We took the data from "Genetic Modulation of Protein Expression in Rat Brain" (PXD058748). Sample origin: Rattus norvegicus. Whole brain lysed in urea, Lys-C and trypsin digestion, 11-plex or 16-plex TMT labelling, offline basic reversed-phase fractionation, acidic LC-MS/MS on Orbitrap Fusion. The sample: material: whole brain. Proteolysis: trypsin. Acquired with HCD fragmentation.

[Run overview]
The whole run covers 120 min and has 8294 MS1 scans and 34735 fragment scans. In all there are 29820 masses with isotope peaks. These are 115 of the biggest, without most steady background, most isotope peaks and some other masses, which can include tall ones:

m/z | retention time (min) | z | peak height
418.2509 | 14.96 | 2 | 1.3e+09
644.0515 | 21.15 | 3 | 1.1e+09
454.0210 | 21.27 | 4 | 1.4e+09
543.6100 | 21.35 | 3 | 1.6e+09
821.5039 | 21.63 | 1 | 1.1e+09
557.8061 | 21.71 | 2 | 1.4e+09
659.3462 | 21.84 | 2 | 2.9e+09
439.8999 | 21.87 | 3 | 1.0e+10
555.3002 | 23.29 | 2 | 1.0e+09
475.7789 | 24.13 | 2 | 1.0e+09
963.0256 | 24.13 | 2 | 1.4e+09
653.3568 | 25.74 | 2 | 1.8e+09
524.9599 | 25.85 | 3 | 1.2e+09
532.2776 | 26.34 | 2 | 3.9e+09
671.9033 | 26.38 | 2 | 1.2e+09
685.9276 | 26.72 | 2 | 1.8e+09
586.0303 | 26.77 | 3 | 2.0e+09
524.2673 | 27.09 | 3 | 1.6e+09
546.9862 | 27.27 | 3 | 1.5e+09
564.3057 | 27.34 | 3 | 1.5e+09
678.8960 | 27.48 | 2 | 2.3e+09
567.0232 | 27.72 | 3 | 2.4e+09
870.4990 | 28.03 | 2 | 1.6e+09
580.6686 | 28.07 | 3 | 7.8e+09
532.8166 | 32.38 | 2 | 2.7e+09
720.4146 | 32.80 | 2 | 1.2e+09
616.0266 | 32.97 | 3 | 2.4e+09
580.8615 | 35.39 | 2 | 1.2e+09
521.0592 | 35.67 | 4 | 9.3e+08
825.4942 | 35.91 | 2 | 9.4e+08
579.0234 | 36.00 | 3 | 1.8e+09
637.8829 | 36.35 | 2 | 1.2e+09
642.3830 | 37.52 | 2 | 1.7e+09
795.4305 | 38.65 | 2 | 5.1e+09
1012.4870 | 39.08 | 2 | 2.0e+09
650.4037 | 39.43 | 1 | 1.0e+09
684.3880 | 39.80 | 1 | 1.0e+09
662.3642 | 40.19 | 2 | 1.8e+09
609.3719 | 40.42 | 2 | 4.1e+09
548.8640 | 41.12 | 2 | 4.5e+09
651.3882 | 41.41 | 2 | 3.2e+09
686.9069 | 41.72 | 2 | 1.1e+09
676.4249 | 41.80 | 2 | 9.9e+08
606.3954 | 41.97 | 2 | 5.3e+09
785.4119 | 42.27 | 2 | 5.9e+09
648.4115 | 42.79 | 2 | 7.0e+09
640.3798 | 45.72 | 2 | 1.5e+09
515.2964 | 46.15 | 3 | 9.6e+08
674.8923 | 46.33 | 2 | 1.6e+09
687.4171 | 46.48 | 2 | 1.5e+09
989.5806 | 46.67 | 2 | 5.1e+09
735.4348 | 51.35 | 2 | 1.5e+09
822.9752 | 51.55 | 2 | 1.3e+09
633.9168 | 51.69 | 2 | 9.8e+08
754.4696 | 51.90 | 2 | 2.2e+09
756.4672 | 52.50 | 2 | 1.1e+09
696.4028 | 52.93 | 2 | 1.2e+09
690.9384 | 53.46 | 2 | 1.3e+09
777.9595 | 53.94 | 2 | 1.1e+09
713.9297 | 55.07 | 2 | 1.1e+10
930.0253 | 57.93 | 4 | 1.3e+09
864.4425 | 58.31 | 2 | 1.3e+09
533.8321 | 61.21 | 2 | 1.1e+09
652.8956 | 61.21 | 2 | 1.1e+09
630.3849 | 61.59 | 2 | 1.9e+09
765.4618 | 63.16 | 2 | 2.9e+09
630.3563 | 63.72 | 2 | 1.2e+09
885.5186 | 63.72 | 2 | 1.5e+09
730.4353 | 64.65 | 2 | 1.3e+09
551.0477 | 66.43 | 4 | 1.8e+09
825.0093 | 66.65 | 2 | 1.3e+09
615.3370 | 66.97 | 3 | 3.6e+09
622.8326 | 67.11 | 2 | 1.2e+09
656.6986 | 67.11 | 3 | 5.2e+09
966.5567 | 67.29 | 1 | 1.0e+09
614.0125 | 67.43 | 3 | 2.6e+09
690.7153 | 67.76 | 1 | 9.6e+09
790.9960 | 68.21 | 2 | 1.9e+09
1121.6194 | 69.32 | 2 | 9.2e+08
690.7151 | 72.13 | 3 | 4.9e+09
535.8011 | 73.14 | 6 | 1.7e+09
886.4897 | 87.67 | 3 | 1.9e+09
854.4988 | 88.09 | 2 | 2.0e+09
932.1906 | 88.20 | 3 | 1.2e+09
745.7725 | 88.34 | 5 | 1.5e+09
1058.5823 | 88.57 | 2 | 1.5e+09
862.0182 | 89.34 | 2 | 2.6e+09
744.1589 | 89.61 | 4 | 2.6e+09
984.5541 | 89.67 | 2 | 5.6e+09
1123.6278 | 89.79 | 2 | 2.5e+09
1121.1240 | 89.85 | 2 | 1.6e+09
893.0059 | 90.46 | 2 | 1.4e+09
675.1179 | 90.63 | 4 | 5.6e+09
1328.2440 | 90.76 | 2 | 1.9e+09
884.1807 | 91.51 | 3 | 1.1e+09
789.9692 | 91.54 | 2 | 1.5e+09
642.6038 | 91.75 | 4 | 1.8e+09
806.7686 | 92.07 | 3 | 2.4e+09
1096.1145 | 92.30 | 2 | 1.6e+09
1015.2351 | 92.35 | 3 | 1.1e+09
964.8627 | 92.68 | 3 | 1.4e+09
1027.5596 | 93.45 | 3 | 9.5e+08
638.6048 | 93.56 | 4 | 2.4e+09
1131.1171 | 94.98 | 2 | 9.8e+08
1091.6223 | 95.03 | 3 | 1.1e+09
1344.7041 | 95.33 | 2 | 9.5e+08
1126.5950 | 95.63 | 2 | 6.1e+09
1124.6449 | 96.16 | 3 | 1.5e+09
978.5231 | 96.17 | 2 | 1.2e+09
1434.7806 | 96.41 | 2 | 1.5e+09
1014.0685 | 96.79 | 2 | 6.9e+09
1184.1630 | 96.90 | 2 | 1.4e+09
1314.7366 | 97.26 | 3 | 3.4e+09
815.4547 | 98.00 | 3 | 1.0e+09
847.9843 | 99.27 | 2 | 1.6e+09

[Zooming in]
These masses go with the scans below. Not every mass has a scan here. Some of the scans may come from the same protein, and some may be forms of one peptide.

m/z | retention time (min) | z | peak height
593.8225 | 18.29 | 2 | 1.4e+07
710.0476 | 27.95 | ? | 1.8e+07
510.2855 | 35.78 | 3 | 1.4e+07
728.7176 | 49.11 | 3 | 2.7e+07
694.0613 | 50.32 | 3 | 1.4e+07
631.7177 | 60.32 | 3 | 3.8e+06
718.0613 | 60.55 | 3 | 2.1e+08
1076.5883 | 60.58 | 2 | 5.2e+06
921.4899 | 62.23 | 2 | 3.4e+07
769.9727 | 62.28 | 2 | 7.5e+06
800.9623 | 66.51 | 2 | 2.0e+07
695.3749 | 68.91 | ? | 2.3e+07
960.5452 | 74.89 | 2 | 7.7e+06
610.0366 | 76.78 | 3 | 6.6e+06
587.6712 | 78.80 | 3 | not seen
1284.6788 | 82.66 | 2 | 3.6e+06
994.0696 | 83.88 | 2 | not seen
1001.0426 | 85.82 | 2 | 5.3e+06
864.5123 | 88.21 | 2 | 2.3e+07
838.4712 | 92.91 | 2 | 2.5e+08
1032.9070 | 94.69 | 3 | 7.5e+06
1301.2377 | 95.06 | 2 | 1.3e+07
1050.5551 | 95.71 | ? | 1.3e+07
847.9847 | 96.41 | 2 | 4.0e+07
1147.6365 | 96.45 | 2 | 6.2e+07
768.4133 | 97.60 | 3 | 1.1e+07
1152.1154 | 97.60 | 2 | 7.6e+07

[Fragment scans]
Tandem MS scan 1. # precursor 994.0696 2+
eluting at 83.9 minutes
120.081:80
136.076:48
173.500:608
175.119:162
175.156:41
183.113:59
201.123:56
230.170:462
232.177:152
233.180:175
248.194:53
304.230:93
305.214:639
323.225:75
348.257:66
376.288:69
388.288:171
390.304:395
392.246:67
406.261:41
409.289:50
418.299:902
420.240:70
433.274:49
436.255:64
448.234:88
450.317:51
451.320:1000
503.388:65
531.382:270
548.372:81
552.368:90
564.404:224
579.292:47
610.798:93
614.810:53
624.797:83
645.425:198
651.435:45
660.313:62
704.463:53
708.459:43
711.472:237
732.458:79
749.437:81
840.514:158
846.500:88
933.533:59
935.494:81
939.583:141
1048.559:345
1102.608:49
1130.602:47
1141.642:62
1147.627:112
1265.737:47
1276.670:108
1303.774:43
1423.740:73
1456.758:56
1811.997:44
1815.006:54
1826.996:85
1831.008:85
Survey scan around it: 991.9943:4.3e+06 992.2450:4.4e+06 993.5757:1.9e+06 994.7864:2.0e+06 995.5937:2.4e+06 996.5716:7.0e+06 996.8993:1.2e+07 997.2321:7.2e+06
ID: (tmtpro)-LINSNSDVEFLK(tmtpro), probability 99%
Annotated peaks: 451.320 = y(1), 564.404 = y(2), 711.472 = y(3), 840.514 = y(4), 939.583 = y(5), 1141.642 = y(7), 1456.758 = y(10), 418.299 = b(1), 531.382 = b(2), 645.425 = b(3), 732.458 = b(4), 846.500 = b(5), 933.533 = b(6), 1048.559 = b(7), 1147.627 = b(8), 1276.670 = b(9), 1423.740 = b(10), 1130.602 = b(8)-NH3, 390.304 = a(1), 503.388 = a(2), 704.463 = a(4), 120.081 = imm(F), 305.214 = whole tag

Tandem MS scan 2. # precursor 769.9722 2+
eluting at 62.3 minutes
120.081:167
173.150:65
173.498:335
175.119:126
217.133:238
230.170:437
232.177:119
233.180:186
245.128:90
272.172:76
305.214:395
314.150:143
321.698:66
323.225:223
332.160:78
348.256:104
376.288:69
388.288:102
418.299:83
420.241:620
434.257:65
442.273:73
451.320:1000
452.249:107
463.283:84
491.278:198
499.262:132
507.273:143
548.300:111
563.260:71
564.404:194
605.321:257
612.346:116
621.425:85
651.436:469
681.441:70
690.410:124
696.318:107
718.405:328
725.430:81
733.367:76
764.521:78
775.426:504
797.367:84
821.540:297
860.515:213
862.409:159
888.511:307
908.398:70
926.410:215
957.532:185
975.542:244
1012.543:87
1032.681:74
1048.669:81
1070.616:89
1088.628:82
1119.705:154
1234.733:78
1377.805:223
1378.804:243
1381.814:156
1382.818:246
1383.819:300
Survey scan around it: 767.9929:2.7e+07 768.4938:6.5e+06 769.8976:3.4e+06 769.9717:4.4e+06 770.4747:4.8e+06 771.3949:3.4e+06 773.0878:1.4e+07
ID: (tmtpro)-GEGGAVLSLK(tmtpro), probability 95%
Annotated peaks: 451.320 = y(1), 564.404 = y(2), 651.436 = y(3), 764.521 = y(4), 1048.669 = y(8), 491.278 = b(2), 548.300 = b(3), 605.321 = b(4), 775.426 = b(6), 888.511 = b(7), 975.542 = b(8), 1088.628 = b(9), 957.532 = b(8)-H2O, 1070.616 = b(9)-H2O, 463.283 = a(2), 860.515 = a(7), 305.214 = whole tag

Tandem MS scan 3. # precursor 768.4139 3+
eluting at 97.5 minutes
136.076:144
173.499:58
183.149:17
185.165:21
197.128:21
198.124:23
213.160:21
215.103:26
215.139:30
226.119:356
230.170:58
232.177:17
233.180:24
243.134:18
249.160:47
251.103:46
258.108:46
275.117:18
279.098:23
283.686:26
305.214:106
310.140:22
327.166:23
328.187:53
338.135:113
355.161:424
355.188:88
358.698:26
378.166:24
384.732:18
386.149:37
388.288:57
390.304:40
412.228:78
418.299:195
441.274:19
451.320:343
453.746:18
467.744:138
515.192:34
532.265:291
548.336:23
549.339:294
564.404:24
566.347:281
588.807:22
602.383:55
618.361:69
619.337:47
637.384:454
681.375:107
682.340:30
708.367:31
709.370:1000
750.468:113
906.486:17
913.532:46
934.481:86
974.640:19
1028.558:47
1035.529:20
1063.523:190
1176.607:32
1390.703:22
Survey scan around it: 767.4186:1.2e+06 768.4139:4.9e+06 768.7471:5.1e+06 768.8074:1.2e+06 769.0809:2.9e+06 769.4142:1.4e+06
ID: (tmtpro)-LMC(cam)PQEIVDYIADK(tmtpro), probability 99%
Annotated peaks: 451.320 = y(1), 566.347 = y(2), 637.384 = y(3), 750.468 = y(4), 913.532 = y(5), 1028.558 = y(6), 418.299 = b(1), 549.339 = b(2), 709.370 = b(3), 934.481 = b(5), 1063.523 = b(6), 1176.607 = b(7), 1390.703 = b(9), 548.336 = y(2)-H2O, 390.304 = a(1), 681.375 = a(3), 906.486 = a(5), 1035.529 = a(6), 185.165 = IV-CO internal, 198.124 = PQ-CO internal, 213.160 = IV internal, 215.103 = VD internal, 215.139 = EI-CO internal, 226.119 = PQ internal, 243.134 = EI internal, 251.103 = DY-CO internal, 258.108 = QE internal, 279.098 = DY internal, 328.187 = IVD internal, 355.161 = PQE internal, 378.166 = VDY internal, 386.149 = C(cam)PQ internal, 515.192 = C(cam)PQE internal, 682.340 = PQEIVD internal, 136.076 = imm(Y), 305.214 = whole tag

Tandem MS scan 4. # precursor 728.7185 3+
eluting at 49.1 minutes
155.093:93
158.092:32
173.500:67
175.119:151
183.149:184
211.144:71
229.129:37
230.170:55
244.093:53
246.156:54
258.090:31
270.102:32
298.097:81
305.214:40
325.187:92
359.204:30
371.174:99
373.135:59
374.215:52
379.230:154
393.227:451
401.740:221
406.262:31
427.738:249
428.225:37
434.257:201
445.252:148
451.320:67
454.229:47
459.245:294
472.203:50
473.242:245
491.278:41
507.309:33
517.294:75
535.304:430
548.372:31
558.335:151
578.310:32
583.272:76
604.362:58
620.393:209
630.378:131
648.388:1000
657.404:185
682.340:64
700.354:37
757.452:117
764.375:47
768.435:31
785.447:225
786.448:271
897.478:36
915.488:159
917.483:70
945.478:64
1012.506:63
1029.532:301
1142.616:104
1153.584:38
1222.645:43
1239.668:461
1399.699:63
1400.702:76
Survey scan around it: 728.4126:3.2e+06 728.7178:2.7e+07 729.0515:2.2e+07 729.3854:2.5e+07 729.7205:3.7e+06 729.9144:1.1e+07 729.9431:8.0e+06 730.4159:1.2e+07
ID: (tmtpro)-ETLHC(cam)PLNEEVIAQAR, probability 99%
Annotated peaks: 175.119 = y(1), 246.156 = y(2), 374.215 = y(3), 445.252 = y(4), 558.335 = y(5), 657.404 = y(6), 786.448 = y(7), 915.488 = y(8), 1029.532 = y(9), 1142.616 = y(10), 1239.668 = y(11), 1399.699 = y(12), 700.354 = y(12)++, 434.257 = b(1), 535.304 = b(2), 648.388 = b(3), 785.447 = b(4), 393.227 = b(4)++, 945.478 = b(5), 473.242 = b(5)++, 578.310 = b(7)++, 764.375 = b(10)++, 158.092 = y(1)-NH3, 229.129 = y(2)-NH3, 428.225 = y(4)-NH3, 768.435 = y(7)-H2O, 897.478 = y(8)-H2O, 1012.506 = y(9)-NH3, 1222.645 = y(11)-NH3, 517.294 = b(2)-H2O, 630.378 = b(3)-H2O, 406.262 = a(1), 507.309 = a(2), 620.393 = a(3), 757.452 = a(4), 917.483 = a(5), 183.149 = PL-CO internal, 211.144 = PL internal, 244.093 = NE internal, 258.090 = C(cam)P internal, 270.102 = HC(cam)-CO internal, 298.097 = HC(cam) internal, 325.187 = PLN internal, 371.174 = C(cam)PL internal, 373.135 = NEE internal, 454.229 = PLNE internal, 472.203 = NEEV internal, 583.272 = PLNEE internal, 682.340 = PLNEEV internal, 305.214 = whole tag, 1400.702 = y(12) M+1

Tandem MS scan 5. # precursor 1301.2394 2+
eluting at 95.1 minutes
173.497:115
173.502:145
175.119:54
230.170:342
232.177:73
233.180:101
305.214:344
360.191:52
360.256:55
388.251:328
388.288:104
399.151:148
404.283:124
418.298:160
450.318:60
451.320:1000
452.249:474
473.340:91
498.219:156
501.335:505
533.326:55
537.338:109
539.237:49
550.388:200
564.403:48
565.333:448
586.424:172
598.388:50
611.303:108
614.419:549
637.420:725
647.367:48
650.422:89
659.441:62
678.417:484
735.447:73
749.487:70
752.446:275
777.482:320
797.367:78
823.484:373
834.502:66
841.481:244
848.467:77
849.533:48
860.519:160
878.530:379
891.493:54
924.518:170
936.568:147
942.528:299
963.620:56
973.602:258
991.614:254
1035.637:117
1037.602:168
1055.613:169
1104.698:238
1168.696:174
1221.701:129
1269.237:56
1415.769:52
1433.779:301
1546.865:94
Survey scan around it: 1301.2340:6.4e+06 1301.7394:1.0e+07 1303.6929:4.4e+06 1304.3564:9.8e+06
ID: (tmtpro)-M(ox)LIYTILPDGEVIADSVK(tmtpro), probability 99%
Annotated peaks: 451.320 = y(1), 550.388 = y(2), 637.420 = y(3), 752.446 = y(4), 823.484 = y(5), 936.568 = y(6), 1035.637 = y(7), 1221.701 = y(9), 1433.779 = y(11), 1546.865 = y(12), 452.249 = b(1), 565.333 = b(2), 678.417 = b(3), 841.481 = b(4), 942.528 = b(5), 1055.613 = b(6), 1168.696 = b(7), 1415.769 = y(11)-H2O, 501.335 = b(2)-CH4SO, 614.419 = b(3)-CH4SO, 777.482 = b(4)-CH4SO, 878.530 = b(5)-CH4SO, 924.518 = b(5)-H2O, 991.614 = b(6)-CH4SO, 1037.602 = b(6)-H2O, 1104.698 = b(7)-CH4SO, 537.338 = a(2), 650.422 = a(3), 1269.237 = prec-CH4SO++, 399.151 = PDGE internal, 498.219 = PDGEV internal, 611.303 = PDGEVI internal, 305.214 = whole tag

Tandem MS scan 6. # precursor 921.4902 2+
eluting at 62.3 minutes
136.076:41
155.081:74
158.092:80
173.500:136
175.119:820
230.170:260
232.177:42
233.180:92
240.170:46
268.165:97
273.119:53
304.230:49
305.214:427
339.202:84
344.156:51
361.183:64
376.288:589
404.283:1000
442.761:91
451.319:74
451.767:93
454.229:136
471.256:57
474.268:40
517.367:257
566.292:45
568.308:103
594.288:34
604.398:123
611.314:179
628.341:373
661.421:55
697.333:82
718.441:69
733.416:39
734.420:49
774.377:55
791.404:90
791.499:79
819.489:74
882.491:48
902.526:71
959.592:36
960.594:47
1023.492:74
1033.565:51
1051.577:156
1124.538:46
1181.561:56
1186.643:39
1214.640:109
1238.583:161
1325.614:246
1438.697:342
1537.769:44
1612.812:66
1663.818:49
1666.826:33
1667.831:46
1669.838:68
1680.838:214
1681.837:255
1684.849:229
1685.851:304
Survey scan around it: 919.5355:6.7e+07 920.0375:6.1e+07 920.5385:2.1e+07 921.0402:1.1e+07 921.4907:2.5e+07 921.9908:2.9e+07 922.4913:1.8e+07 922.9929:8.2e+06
ID: (tmtpro)-LLSGGSTMYPGIADR, probability 90%
Annotated peaks: 175.119 = y(1), 361.183 = y(3), 474.268 = y(4), 628.341 = y(6), 791.404 = y(7), 1023.492 = y(9), 819.489 = b(6), 1051.577 = b(8), 1214.640 = b(9), 158.092 = y(1)-NH3, 273.119 = y(2)-NH3, 344.156 = y(3)-NH3, 611.314 = y(6)-NH3, 774.377 = y(7)-NH3, 902.526 = b(7)-H2O, 1033.565 = b(8)-H2O, 791.499 = a(6), 1186.643 = a(9), 268.165 = PGI internal, 339.202 = PGIA internal, 454.229 = PGIAD internal, 136.076 = imm(Y), 305.214 = whole tag

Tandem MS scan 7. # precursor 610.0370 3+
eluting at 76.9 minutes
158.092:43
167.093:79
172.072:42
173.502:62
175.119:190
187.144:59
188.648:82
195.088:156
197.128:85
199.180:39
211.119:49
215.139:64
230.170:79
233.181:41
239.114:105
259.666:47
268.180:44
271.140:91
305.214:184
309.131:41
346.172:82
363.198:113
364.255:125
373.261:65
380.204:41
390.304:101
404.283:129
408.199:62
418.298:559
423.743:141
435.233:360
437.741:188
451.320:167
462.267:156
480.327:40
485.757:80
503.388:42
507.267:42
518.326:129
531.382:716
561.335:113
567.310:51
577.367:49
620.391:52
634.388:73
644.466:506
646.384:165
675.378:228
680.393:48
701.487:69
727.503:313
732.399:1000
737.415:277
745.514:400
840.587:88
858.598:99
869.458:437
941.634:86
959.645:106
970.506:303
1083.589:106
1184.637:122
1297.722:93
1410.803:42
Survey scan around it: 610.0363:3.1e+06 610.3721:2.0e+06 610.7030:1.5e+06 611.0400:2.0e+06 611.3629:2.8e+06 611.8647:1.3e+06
ID: (tmtpro)-LILTLTHGNVVSTR, probability 99%
Annotated peaks: 175.119 = y(1), 363.198 = y(3), 462.267 = y(4), 561.335 = y(5), 675.378 = y(6), 732.399 = y(7), 869.458 = y(8), 435.233 = y(8)++, 970.506 = y(9), 485.757 = y(9)++, 1083.589 = y(10), 1184.637 = y(11), 1297.722 = y(12), 1410.803 = y(13), 418.298 = b(1), 531.382 = b(2), 644.466 = b(3), 745.514 = b(4), 858.598 = b(5), 959.645 = b(6), 577.367 = b(8)++, 634.388 = b(9)++, 158.092 = y(1)-NH3, 346.172 = y(3)-NH3, 727.503 = b(4)-H2O, 840.587 = b(5)-H2O, 941.634 = b(6)-H2O, 390.304 = a(1), 503.388 = a(2), 167.093 = HG-CO internal, 172.072 = GN internal, 187.144 = LT-CO internal, 195.088 = HG internal, 197.128 = LT-H2O internal, 211.119 = TH-CO internal, 215.139 = LT internal, 239.114 = TH internal, 271.140 = GNV internal, 309.131 = HGN internal, 408.199 = HGNV internal, 305.214 = whole tag

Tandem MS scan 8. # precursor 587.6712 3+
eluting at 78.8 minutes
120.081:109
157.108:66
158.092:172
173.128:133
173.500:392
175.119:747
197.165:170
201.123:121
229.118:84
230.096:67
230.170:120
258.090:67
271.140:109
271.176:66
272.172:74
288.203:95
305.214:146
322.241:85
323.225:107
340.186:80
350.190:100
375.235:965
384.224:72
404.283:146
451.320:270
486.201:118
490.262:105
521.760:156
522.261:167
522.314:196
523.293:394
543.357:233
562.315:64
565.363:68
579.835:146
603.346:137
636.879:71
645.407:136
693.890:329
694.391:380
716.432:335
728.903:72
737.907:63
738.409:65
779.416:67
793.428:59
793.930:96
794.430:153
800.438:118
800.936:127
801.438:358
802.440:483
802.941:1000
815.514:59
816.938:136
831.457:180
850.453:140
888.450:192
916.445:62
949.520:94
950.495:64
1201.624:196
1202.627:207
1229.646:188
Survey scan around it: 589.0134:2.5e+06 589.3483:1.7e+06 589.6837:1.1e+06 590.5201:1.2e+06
ID: (tmtpro)-VRPC(cam)IDLIDSLR, probability 99%
Annotated peaks: 175.119 = y(1), 288.203 = y(2), 375.235 = y(3), 490.262 = y(4), 603.346 = y(5), 716.432 = y(6), 831.457 = y(7), 1201.624 = y(10), 404.283 = b(1), 523.293 = b(6)++, 579.835 = b(7)++, 693.890 = b(9)++, 157.108 = y(1)-H2O, 158.092 = y(1)-NH3, 271.176 = y(2)-NH3, 543.357 = b(2)-NH3, 800.438 = b(4)-NH3, 486.201 = PC(cam)ID internal, 305.214 = whole tag, 694.391 = b(9)++ M+1, 1202.627 = y(10) M+1

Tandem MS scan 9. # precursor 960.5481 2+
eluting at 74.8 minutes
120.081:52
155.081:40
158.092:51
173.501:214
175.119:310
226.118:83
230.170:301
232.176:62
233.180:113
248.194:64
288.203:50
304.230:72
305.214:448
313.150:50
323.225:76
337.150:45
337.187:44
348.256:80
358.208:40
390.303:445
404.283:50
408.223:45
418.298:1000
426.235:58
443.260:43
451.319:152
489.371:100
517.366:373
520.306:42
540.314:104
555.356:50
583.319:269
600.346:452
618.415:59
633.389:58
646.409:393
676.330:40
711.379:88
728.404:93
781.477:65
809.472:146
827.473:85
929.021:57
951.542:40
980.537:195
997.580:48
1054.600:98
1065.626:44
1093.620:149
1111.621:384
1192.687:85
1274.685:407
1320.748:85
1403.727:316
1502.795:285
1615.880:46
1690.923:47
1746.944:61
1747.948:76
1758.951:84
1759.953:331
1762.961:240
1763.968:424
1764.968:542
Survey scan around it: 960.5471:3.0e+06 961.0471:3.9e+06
ID: (tmtpro)-LVEYGGGLVQPGASLR, probability 99%
Annotated peaks: 175.119 = y(1), 288.203 = y(2), 600.346 = y(6), 728.404 = y(7), 827.473 = y(8), 997.580 = y(10), 1054.600 = y(11), 1111.621 = y(12), 1274.685 = y(13), 1403.727 = y(14), 1502.795 = y(15), 418.298 = b(1), 517.366 = b(2), 646.409 = b(3), 809.472 = b(4), 980.537 = b(7), 1093.620 = b(8), 1192.687 = b(9), 1320.748 = b(10), 158.092 = y(1)-NH3, 358.208 = y(3)-NH3, 583.319 = y(6)-NH3, 711.379 = y(7)-NH3, 390.303 = a(1), 489.371 = a(2), 618.415 = a(3), 781.477 = a(4), 1065.626 = a(8), 951.542 = prec-H2O++, 155.081 = PG internal, 226.118 = QP internal, 313.150 = PGAS internal, 426.235 = PGASL internal, 305.214 = whole tag

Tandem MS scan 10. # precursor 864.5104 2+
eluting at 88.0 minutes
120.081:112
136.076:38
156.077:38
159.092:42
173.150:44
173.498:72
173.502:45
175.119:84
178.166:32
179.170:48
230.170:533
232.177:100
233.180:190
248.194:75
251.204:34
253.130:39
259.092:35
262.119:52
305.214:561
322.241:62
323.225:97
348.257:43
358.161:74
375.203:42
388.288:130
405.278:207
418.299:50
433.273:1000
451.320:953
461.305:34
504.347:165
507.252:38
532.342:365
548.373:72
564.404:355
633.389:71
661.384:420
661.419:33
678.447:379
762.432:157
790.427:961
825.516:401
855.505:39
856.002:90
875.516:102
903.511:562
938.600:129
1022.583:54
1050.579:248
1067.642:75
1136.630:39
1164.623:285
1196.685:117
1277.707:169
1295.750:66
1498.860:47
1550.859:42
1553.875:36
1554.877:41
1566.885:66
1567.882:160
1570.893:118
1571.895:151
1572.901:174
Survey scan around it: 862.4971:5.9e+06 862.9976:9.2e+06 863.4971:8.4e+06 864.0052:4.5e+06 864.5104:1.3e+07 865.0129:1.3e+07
ID: (tmtpro)-QVEEIFNLK(tmtpro), probability 99%
Annotated peaks: 451.320 = y(1), 564.404 = y(2), 678.447 = y(3), 825.516 = y(4), 938.600 = y(5), 1067.642 = y(6), 1196.685 = y(7), 1295.750 = y(8), 433.273 = b(1), 532.342 = b(2), 661.384 = b(3), 790.427 = b(4), 903.511 = b(5), 1050.579 = b(6), 1164.623 = b(7), 1277.707 = b(8), 661.419 = y(3)-NH3, 405.278 = a(1), 504.347 = a(2), 633.389 = a(3), 762.432 = a(4), 875.516 = a(5), 1022.583 = a(6), 1136.630 = a(7), 855.505 = prec-H2O++, 856.002 = prec-NH3++, 259.092 = EE internal, 262.119 = FN internal, 358.161 = VEE internal, 375.203 = IFN internal, 120.081 = imm(F), 305.214 = whole tag

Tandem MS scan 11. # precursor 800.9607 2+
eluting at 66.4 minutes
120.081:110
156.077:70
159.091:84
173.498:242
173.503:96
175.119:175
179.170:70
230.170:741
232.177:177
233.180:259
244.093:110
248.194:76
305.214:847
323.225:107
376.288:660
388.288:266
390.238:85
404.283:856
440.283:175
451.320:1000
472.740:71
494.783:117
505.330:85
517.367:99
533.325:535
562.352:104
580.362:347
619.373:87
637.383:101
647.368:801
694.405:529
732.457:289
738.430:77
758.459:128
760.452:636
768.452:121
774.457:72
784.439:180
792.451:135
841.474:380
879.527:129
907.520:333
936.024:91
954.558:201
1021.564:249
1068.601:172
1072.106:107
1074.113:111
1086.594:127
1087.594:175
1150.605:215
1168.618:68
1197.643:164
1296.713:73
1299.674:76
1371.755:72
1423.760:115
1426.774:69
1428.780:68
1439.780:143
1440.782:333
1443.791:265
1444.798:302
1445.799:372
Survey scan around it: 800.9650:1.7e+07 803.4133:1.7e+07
ID: (tmtpro)-VENLFNEK(tmtpro), probability 99%
Annotated peaks: 451.320 = y(1), 580.362 = y(2), 694.405 = y(3), 841.474 = y(4), 954.558 = y(5), 1068.601 = y(6), 1197.643 = y(7), 404.283 = b(1), 533.325 = b(2), 647.368 = b(3), 760.452 = b(4), 907.520 = b(5), 1021.564 = b(6), 1150.605 = b(7), 562.352 = y(2)-H2O, 376.288 = a(1), 505.330 = a(2), 619.373 = a(3), 732.457 = a(4), 879.527 = a(5), 792.451 = prec-NH3++, 244.093 = EN internal, 120.081 = imm(F), 305.214 = whole tag

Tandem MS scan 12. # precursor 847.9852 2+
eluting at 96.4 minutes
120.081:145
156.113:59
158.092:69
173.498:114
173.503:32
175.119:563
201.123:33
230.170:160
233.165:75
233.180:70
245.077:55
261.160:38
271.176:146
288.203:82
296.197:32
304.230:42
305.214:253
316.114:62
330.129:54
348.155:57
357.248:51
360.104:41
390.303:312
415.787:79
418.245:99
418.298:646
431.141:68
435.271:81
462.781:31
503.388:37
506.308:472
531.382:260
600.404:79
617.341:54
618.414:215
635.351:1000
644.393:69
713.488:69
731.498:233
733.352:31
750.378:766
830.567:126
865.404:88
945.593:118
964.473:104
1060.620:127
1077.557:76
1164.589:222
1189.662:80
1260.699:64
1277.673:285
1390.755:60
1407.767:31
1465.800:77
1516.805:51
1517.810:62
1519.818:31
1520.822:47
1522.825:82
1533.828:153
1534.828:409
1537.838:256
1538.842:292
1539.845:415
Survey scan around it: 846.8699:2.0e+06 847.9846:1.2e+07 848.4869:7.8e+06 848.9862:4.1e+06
ID: (tmtpro)-LLSLVDDEAFIR, probability 99%
Annotated peaks: 175.119 = y(1), 288.203 = y(2), 435.271 = y(3), 506.308 = y(4), 635.351 = y(5), 750.378 = y(6), 865.404 = y(7), 964.473 = y(8), 1077.557 = y(9), 1164.589 = y(10), 1277.673 = y(11), 418.298 = b(1), 531.382 = b(2), 618.414 = b(3), 731.498 = b(4), 830.567 = b(5), 945.593 = b(6), 1060.620 = b(7), 1189.662 = b(8), 1260.699 = b(9), 1407.767 = b(10), 158.092 = y(1)-NH3, 271.176 = y(2)-NH3, 418.245 = y(3)-NH3, 617.341 = y(5)-H2O, 733.352 = y(6)-NH3, 600.404 = b(3)-H2O, 713.488 = b(4)-H2O, 390.303 = a(1), 503.388 = a(2), 201.123 = LS internal, 233.165 = FI-CO internal, 245.077 = DE internal, 261.160 = FI internal, 316.114 = DEA internal, 330.129 = VDD internal, 348.155 = EAF internal, 360.104 = DDE internal, 431.141 = DDEA internal, 120.081 = imm(F), 305.214 = whole tag

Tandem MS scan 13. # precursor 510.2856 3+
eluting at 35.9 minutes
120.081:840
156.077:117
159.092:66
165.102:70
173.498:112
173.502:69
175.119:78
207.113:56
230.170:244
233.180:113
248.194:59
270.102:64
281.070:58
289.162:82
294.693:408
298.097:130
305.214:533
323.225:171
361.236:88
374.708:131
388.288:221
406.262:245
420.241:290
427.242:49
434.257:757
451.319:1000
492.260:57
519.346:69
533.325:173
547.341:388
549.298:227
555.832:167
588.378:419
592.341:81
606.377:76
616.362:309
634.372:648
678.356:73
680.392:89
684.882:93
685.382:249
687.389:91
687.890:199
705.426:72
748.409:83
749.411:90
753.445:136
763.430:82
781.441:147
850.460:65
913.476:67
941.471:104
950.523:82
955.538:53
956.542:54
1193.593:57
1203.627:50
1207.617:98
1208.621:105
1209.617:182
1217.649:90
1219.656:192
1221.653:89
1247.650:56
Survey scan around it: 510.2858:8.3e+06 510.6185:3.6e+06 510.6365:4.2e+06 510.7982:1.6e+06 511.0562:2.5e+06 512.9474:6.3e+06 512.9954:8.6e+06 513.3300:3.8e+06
ID: (tmtpro)-EISFC(cam)HK(tmtpro), probability 99%
Annotated peaks: 451.319 = y(1), 588.378 = y(2), 294.693 = y(2)++, 748.409 = y(3), 374.708 = y(3)++, 434.257 = b(1), 547.341 = b(2), 634.372 = b(3), 781.441 = b(4), 941.471 = b(5), 616.362 = b(3)-H2O, 763.430 = b(4)-H2O, 406.262 = a(1), 519.346 = a(2), 606.377 = a(3), 753.445 = a(4), 913.476 = a(5), 270.102 = C(cam)H-CO internal, 298.097 = C(cam)H internal, 120.081 = imm(F), 305.214 = whole tag

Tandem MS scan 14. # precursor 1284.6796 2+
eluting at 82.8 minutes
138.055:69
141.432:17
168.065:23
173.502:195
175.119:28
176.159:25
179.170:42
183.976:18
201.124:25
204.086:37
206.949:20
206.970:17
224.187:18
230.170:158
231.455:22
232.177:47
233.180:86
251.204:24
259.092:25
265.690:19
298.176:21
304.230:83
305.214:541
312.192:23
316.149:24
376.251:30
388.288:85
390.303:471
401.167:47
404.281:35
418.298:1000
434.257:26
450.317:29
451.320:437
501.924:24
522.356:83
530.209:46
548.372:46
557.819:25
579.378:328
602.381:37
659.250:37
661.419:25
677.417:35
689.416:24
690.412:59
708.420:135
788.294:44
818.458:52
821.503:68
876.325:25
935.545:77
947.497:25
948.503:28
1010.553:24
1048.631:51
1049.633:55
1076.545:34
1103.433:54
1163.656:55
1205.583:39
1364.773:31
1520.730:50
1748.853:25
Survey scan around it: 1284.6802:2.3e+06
ID: (tmtpro)-LPSSEEEESLDINIEGAK(tmtpro), probability 99%
Annotated peaks: 451.320 = y(1), 522.356 = y(2), 579.378 = y(3), 708.420 = y(4), 821.503 = y(5), 935.545 = y(6), 1048.631 = y(7), 1163.656 = y(8), 418.298 = b(1), 602.381 = b(3), 689.416 = b(4), 818.458 = b(5), 947.497 = b(6), 1076.545 = b(7), 1205.583 = b(8), 1520.730 = b(11), 690.412 = y(4)-H2O, 390.303 = a(1), 661.419 = a(4), 201.124 = SL internal, 259.092 = EE internal, 316.149 = SLD internal, 401.167 = PSSE internal, 530.209 = PSSEE internal, 659.250 = PSSEEE internal, 305.214 = whole tag, 948.503 = b(6) M+1, 1049.633 = y(7) M+1

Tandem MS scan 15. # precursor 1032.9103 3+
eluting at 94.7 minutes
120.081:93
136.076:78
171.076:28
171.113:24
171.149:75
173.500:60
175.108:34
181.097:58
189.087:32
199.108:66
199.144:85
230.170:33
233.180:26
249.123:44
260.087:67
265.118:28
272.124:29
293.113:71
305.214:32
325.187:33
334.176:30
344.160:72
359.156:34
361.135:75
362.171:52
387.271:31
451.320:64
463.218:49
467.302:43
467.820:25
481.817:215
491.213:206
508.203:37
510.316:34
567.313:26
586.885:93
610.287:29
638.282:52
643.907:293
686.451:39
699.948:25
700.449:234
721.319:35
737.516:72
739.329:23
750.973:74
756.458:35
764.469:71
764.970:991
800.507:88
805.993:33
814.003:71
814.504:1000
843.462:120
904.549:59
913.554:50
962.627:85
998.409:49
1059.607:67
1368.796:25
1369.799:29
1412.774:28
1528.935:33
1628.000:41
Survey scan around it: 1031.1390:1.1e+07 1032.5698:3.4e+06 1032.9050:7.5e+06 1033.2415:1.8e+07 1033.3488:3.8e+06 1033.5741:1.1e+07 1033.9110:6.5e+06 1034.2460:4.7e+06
ID: (tmtpro)-K(tmtpro)GPAPLNLEVPTYEFTSGDVVVVG, probability 90%
Annotated peaks: 175.108 = y(2), 737.516 = b(1), 962.627 = b(4), 481.817 = b(4)++, 586.885 = b(6)++, 643.907 = b(7)++, 700.449 = b(8)++, 1528.935 = b(9), 764.970 = b(9)++, 1628.000 = b(10), 814.504 = b(10)++, 913.554 = b(12)++, 1059.607 = b(14)++, 756.458 = b(9)-NH3++, 805.993 = b(10)-NH3++, 904.549 = b(12)-H2O++, 171.076 = TS-H2O internal, 171.113 = PT-CO internal, 171.149 = VV-CO internal, 181.097 = PT-H2O internal, 189.087 = TS internal, 199.108 = PT internal, 199.144 = VV internal, 249.123 = FT internal, 260.087 = SGD internal, 265.118 = TY internal, 272.124 = GDV internal, 293.113 = YE internal, 325.187 = PLN internal, 344.160 = PTY-H2O internal, 359.156 = SGDV internal, 361.135 = TSGD internal, 362.171 = PTY internal, 491.213 = PTYE internal, 567.313 = PLNLE internal, 638.282 = PTYEF internal, 739.329 = PTYEFT internal, 120.081 = imm(F), 136.076 = imm(Y), 305.214 = whole tag

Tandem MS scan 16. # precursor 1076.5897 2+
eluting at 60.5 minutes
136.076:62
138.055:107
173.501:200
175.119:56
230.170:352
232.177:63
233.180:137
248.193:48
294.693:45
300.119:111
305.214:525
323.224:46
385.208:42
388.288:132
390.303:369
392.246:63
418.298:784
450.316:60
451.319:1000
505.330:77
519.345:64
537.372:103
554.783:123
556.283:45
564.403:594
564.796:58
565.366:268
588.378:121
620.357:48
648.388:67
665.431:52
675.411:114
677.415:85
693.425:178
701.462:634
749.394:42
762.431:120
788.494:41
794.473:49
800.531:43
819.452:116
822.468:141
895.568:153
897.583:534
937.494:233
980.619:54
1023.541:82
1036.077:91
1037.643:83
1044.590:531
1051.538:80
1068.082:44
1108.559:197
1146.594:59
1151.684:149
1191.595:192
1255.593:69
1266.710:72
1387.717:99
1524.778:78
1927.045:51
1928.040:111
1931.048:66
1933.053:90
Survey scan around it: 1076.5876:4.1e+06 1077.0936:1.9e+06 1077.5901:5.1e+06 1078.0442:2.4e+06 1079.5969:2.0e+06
ID: (tmtpro)-LFQEDNGM(ox)PVHLK(tmtpro), probability 99%
Annotated peaks: 451.319 = y(1), 564.403 = y(2), 701.462 = y(3), 800.531 = y(4), 897.583 = y(5), 418.298 = b(1), 565.366 = b(2), 693.425 = b(3), 822.468 = b(4), 937.494 = b(5), 1051.538 = b(6), 1108.559 = b(7), 1255.593 = b(8), 980.619 = y(6)-CH4SO, 1037.643 = y(7)-CH4SO, 1151.684 = y(8)-CH4SO, 1266.710 = y(9)-CH4SO, 675.411 = b(3)-H2O, 1191.595 = b(8)-CH4SO, 1387.717 = b(10)-CH4SO, 1524.778 = b(11)-CH4SO, 390.303 = a(1), 537.372 = a(2), 665.431 = a(3), 794.473 = a(4), 1023.541 = a(6), 1044.590 = prec-CH4SO++, 1068.082 = prec-NH3++, 305.214 = whole tag

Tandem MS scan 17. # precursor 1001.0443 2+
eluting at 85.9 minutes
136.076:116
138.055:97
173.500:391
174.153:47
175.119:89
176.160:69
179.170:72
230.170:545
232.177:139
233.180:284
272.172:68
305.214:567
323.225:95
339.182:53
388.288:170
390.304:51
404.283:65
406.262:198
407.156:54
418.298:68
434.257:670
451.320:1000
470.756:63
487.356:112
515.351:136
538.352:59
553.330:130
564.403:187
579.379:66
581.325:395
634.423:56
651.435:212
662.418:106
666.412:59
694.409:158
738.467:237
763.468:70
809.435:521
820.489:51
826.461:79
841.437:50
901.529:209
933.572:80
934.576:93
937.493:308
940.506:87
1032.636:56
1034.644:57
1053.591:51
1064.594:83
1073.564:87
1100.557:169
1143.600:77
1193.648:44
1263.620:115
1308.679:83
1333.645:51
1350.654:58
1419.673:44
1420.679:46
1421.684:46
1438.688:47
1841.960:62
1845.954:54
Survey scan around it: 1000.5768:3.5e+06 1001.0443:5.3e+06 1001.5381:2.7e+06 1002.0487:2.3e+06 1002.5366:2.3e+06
ID: (tmtpro)-EFLDQYYSSIK(tmtpro), probability 99%
Annotated peaks: 451.320 = y(1), 564.403 = y(2), 651.435 = y(3), 738.467 = y(4), 901.529 = y(5), 1064.594 = y(6), 434.257 = b(1), 581.325 = b(2), 694.409 = b(3), 809.435 = b(4), 937.493 = b(5), 1100.557 = b(6), 1263.620 = b(7), 1350.654 = b(8), 1419.673 = b(9)-H2O, 406.262 = a(1), 553.330 = a(2), 666.412 = a(3), 407.156 = DQY internal, 136.076 = imm(Y), 305.214 = whole tag, 1420.679 = b(9)-H2O M+1, 1421.684 = b(9)-H2O M+2

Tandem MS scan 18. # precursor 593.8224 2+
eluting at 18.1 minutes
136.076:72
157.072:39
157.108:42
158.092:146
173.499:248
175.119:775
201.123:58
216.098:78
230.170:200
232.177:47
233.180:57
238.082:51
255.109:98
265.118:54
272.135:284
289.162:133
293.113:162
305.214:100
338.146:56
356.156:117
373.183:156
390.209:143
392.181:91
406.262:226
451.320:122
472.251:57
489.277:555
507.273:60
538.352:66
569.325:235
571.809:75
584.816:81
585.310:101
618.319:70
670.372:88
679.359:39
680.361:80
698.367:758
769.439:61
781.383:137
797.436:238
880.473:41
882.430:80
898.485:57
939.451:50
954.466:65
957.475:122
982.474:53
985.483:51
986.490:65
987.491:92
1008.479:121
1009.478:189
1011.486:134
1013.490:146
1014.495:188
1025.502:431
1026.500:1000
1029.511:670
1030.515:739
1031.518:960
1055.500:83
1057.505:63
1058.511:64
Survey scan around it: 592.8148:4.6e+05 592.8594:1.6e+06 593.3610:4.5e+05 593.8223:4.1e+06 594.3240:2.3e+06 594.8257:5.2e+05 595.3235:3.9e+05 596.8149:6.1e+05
ID: (tmtpro)-TYEVTNR, probability 99%
Annotated peaks: 175.119 = y(1), 289.162 = y(2), 390.209 = y(3), 489.277 = y(4), 618.319 = y(5), 781.383 = y(6), 406.262 = b(1), 569.325 = b(2), 698.367 = b(3), 797.436 = b(4), 898.485 = b(5), 157.108 = y(1)-H2O, 158.092 = y(1)-NH3, 272.135 = y(2)-NH3, 373.183 = y(3)-NH3, 472.251 = y(4)-NH3, 680.361 = b(3)-H2O, 880.473 = b(5)-H2O, 670.372 = a(3), 769.439 = a(4), 584.816 = prec-H2O++, 585.310 = prec-NH3++, 392.181 = YEV internal, 136.076 = imm(Y), 305.214 = whole tag

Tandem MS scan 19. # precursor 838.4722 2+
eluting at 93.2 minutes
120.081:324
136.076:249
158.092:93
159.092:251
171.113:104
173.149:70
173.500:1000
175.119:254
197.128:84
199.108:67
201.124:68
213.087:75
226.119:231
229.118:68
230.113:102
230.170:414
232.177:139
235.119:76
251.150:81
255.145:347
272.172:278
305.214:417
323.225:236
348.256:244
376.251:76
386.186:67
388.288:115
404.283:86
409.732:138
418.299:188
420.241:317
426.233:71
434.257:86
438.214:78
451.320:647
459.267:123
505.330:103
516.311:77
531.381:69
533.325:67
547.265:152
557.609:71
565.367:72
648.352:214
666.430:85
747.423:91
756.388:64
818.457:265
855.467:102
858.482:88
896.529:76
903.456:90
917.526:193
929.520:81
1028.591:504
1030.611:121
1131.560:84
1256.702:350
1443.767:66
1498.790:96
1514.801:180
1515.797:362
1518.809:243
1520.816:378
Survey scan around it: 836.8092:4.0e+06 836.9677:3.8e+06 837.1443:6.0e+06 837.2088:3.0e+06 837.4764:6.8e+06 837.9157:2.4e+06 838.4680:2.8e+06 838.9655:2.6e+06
ID: (tmtpro)-DLDVAVLVGSMPR, probability 99%
Annotated peaks: 175.119 = y(1), 272.172 = y(2), 547.265 = y(5), 858.482 = y(8), 929.520 = y(9), 1028.591 = y(10), 1256.702 = y(12), 420.241 = b(1), 533.325 = b(2), 648.352 = b(3), 747.423 = b(4), 818.457 = b(5), 917.526 = b(6), 1030.611 = b(7), 158.092 = y(1)-NH3, 255.145 = y(2)-NH3, 386.186 = y(3)-NH3, 505.330 = a(2), 305.214 = whole tag

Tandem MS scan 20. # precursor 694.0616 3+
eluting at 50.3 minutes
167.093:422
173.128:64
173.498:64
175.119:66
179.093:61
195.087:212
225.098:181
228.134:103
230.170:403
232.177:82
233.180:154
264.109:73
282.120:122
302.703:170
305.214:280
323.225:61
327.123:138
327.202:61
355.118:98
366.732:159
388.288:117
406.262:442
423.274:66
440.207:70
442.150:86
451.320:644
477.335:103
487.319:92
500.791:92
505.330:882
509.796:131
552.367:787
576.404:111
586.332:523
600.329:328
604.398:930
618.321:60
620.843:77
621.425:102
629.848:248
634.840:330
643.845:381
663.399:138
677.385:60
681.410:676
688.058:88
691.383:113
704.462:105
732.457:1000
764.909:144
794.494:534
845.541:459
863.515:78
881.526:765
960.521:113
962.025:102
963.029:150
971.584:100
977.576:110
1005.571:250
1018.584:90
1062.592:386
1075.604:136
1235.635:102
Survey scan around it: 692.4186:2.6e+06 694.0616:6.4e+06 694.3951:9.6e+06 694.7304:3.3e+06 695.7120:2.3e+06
ID: (tmtpro)-TVVQLC(cam)GHSLETK(tmtpro), probability 99%
Annotated peaks: 451.320 = y(1), 552.367 = y(2), 681.410 = y(3), 794.494 = y(4), 881.526 = y(5), 1018.584 = y(6), 509.796 = y(6)++, 1075.604 = y(7), 1235.635 = y(8), 618.321 = y(8)++, 406.262 = b(1), 505.330 = b(2), 604.398 = b(3), 732.457 = b(4), 845.541 = b(5), 1005.571 = b(6), 1062.592 = b(7), 600.329 = b(8)++, 643.845 = b(9)++, 764.909 = b(11)++, 663.399 = y(3)-H2O, 863.515 = y(5)-H2O, 500.791 = y(6)-H2O++, 487.319 = b(2)-H2O, 634.840 = b(9)-H2O++, 691.383 = b(10)-H2O++, 477.335 = a(2), 576.404 = a(3), 704.462 = a(4), 977.576 = a(6), 688.058 = prec-H2O+++, 167.093 = GH-CO internal, 195.087 = GH internal, 225.098 = HS internal, 228.134 = VQ internal, 264.109 = GHS-H2O internal, 282.120 = GHS internal, 327.202 = VVQ internal, 355.118 = C(cam)GH internal, 442.150 = C(cam)GHS internal, 305.214 = whole tag

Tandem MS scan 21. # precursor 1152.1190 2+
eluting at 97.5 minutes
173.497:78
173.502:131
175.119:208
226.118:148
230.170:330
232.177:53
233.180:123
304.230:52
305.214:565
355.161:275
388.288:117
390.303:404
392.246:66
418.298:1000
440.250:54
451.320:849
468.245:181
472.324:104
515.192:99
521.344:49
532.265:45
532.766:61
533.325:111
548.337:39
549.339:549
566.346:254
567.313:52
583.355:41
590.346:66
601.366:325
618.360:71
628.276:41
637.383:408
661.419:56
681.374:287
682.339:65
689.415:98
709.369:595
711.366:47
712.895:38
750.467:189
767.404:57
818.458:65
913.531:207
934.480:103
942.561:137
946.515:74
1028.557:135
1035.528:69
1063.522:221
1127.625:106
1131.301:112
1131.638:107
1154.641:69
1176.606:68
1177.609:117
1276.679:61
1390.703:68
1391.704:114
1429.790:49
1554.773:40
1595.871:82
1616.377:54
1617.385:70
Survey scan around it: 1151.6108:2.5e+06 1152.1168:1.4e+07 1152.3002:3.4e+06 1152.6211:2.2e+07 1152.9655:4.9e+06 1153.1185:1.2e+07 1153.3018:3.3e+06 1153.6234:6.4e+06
The same neutral mass as scan 3, at another charge and at about the same time. Recurring here: scan 3's b(7), b(9), y(1), y(2), y(3), y(4), y(5) and y(6).
ID: (tmtpro)-LMC(cam)PQEIVDYIADK(tmtpro), probability 99%
Annotated peaks: 451.320 = y(1), 566.346 = y(2), 637.383 = y(3), 750.467 = y(4), 913.531 = y(5), 1028.557 = y(6), 1127.625 = y(7), 418.298 = b(1), 549.339 = b(2), 709.369 = b(3), 934.480 = b(5), 1063.522 = b(6), 1176.606 = b(7), 1390.703 = b(9), 548.337 = y(2)-H2O, 390.303 = a(1), 521.344 = a(2), 681.374 = a(3), 1035.528 = a(6), 226.118 = PQ internal, 355.161 = PQE internal, 468.245 = PQEI internal, 515.192 = C(cam)PQE internal, 567.313 = PQEIV internal, 682.339 = PQEIVD internal, 305.214 = whole tag, 1391.704 = b(9) M+1

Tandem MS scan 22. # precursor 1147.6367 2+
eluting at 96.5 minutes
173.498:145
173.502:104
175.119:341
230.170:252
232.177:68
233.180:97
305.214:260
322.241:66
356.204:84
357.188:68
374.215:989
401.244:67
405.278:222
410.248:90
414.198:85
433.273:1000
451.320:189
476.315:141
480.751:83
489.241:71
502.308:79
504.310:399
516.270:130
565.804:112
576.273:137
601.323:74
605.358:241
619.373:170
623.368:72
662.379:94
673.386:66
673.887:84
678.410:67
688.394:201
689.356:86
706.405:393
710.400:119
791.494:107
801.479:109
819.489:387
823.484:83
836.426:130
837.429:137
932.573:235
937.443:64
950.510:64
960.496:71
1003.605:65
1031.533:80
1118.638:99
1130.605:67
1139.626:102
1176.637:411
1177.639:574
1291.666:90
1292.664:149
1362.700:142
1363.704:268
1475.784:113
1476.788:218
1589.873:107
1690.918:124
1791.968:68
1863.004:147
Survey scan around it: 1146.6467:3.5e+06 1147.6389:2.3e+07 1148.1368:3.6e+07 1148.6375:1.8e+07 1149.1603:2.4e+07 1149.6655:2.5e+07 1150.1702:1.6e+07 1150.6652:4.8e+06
ID: (tmtpro)-QATTIIADNIIFLSDQAR, probability 99%
Annotated peaks: 175.119 = y(1), 374.215 = y(3), 489.241 = y(4), 576.273 = y(5), 689.356 = y(6), 836.426 = y(7), 1176.637 = y(10), 1291.666 = y(11), 1362.700 = y(12), 1475.784 = y(13), 433.273 = b(1), 504.310 = b(2), 605.358 = b(3), 706.405 = b(4), 819.489 = b(5), 932.573 = b(6), 1003.605 = b(7), 1118.638 = b(8), 356.204 = y(3)-H2O, 357.188 = y(3)-NH3, 688.394 = b(4)-H2O, 801.479 = b(5)-H2O, 405.278 = a(1), 476.315 = a(2), 678.410 = a(4), 791.494 = a(5), 414.198 = IADN internal, 305.214 = whole tag, 837.429 = y(7) M+1, 1177.639 = y(10) M+1

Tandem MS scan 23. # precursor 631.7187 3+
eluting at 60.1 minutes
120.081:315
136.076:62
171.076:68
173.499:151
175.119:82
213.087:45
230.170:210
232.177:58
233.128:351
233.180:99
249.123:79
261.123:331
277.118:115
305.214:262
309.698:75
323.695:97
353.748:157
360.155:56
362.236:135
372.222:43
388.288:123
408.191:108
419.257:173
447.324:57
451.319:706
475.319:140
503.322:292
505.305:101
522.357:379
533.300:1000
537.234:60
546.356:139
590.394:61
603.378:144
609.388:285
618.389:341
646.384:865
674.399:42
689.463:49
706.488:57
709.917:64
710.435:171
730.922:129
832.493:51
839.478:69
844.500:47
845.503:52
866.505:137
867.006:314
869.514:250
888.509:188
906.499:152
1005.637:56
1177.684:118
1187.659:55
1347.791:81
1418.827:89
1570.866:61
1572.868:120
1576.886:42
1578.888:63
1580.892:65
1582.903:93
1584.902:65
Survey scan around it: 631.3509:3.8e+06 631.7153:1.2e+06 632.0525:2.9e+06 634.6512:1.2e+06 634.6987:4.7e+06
ID: (tmtpro)-GIAGLGDVAEVRK(tmtpro), probability 99%
Annotated peaks: 451.319 = y(1), 706.488 = y(3), 353.748 = y(3)++, 1005.637 = y(6), 503.322 = y(6)++, 1177.684 = y(8), 1347.791 = y(10), 674.399 = y(10)++, 1418.827 = y(11), 709.917 = y(11)++, 362.236 = b(1), 475.319 = b(2), 546.356 = b(3), 603.378 = b(4), 888.509 = b(7), 1187.659 = b(10), 590.394 = y(2)-NH3, 689.463 = y(3)-NH3, 447.324 = a(2), 305.214 = whole tag
Further peaks fit a co-eluting peptide: (tmtpro)-NNIPYFETSAK(tmtpro), 3+, precursor 631.35. Ions: 522.357 = y(2), 533.300 = b(2), 609.388 = y(3), 646.384 = b(3), 710.435 = y(4), 839.478 = y(5), 906.499 = b(5)

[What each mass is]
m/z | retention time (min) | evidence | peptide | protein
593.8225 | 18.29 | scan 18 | (tmtpro)-TYEVTNR | Nos1
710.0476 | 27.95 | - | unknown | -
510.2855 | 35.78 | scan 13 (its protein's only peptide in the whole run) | (tmtpro)-EISFC(cam)HK(tmtpro) | Nubp1 (rests on one peptide)
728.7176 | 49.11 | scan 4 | (tmtpro)-ETLHC(cam)PLNEEVIAQAR | Ubr1
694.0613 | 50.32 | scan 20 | (tmtpro)-TVVQLC(cam)GHSLETK(tmtpro) | Ubr1
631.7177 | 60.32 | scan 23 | (tmtpro)-GIAGLGDVAEVRK(tmtpro) | Pygb
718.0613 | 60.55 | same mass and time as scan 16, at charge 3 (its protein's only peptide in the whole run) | (tmtpro)-LFQEDNGM(ox)PVHLK(tmtpro) | Cox7a2 (rests on one peptide)
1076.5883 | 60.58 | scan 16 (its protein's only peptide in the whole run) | (tmtpro)-LFQEDNGM(ox)PVHLK(tmtpro) | Cox7a2 (rests on one peptide)
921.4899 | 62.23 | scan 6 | (tmtpro)-LLSGGSTMYPGIADR | a variant or close relative of Actg1
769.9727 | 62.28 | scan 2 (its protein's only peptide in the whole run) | (tmtpro)-GEGGAVLSLK(tmtpro) | Eva1a (rests on one peptide)
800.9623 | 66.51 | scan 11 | (tmtpro)-VENLFNEK(tmtpro) | Gtf2i
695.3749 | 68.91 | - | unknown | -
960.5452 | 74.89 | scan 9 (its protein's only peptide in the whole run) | (tmtpro)-LVEYGGGLVQPGASLR | Ig-like domain-containing protein (A0A8I6A7R6) (rests on one peptide)
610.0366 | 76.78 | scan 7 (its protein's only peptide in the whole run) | (tmtpro)-LILTLTHGNVVSTR | Fabp3 (rests on one peptide)
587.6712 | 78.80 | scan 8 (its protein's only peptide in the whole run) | (tmtpro)-VRPC(cam)IDLIDSLR | Mx1 (or a close relative) (rests on one peptide)
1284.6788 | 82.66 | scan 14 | (tmtpro)-LPSSEEEESLDINIEGAK(tmtpro) | A1i3 (or a close relative)
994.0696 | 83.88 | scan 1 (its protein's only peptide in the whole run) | (tmtpro)-LINSNSDVEFLK(tmtpro) | Snx25 (rests on one peptide)
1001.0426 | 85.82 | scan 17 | (tmtpro)-EFLDQYYSSIK(tmtpro) | Nos1
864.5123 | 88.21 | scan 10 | (tmtpro)-QVEEIFNLK(tmtpro) | Gtf2i
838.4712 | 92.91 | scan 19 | (tmtpro)-DLDVAVLVGSMPR | Mdh1
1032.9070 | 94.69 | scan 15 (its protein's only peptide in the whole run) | (tmtpro)-K(tmtpro)GPAPLNLEVPTYEFTSGDVVVVG | Uqcrfs1 (rests on one peptide)
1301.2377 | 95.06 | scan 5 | (tmtpro)-M(ox)LIYTILPDGEVIADSVK(tmtpro) | A1i3 (or a close relative)
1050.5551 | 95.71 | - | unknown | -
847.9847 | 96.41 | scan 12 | (tmtpro)-LLSLVDDEAFIR | Pygb
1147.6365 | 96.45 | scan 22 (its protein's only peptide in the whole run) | (tmtpro)-QATTIIADNIIFLSDQAR | Ssbp1 (rests on one peptide)
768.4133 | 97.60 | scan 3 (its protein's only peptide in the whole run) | (tmtpro)-LMC(cam)PQEIVDYIADK(tmtpro) | Ndufab1 (rests on one peptide)
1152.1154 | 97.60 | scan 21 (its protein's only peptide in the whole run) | (tmtpro)-LMC(cam)PQEIVDYIADK(tmtpro) | Ndufab1 (rests on one peptide)

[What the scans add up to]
- Scans 4 and 20: 2 peptides of E3 ubiquitin-protein ligase (Ubr1, D5MTG9). These scans cover residues 176-191 and 584-596 of its 1757 residues.
- Scans 5 and 14: 2 peptides of Alpha-1-inhibitor 3 (A1i3, P14046). These scans cover residues 94-111 and 540-557 of its 1477 residues. Each could also come from a close relative.
- Scans 10 and 11: 2 peptides of General transcription factor II-I (Gtf2i, Q5U2Y1). These scans cover residues 555-563 and 718-725 of its 979 residues.
- Scans 12 and 23: 2 peptides of Glycogen phosphorylase, brain form (Pygb, P53534). These scans cover residues 18-30 and 522-533 of its 838 residues.
- Scans 17 and 18: 2 peptides of Nitric oxide synthase 1 (Nos1, P29476). These scans cover residues 360-370 and 1401-1407 of its 1429 residues.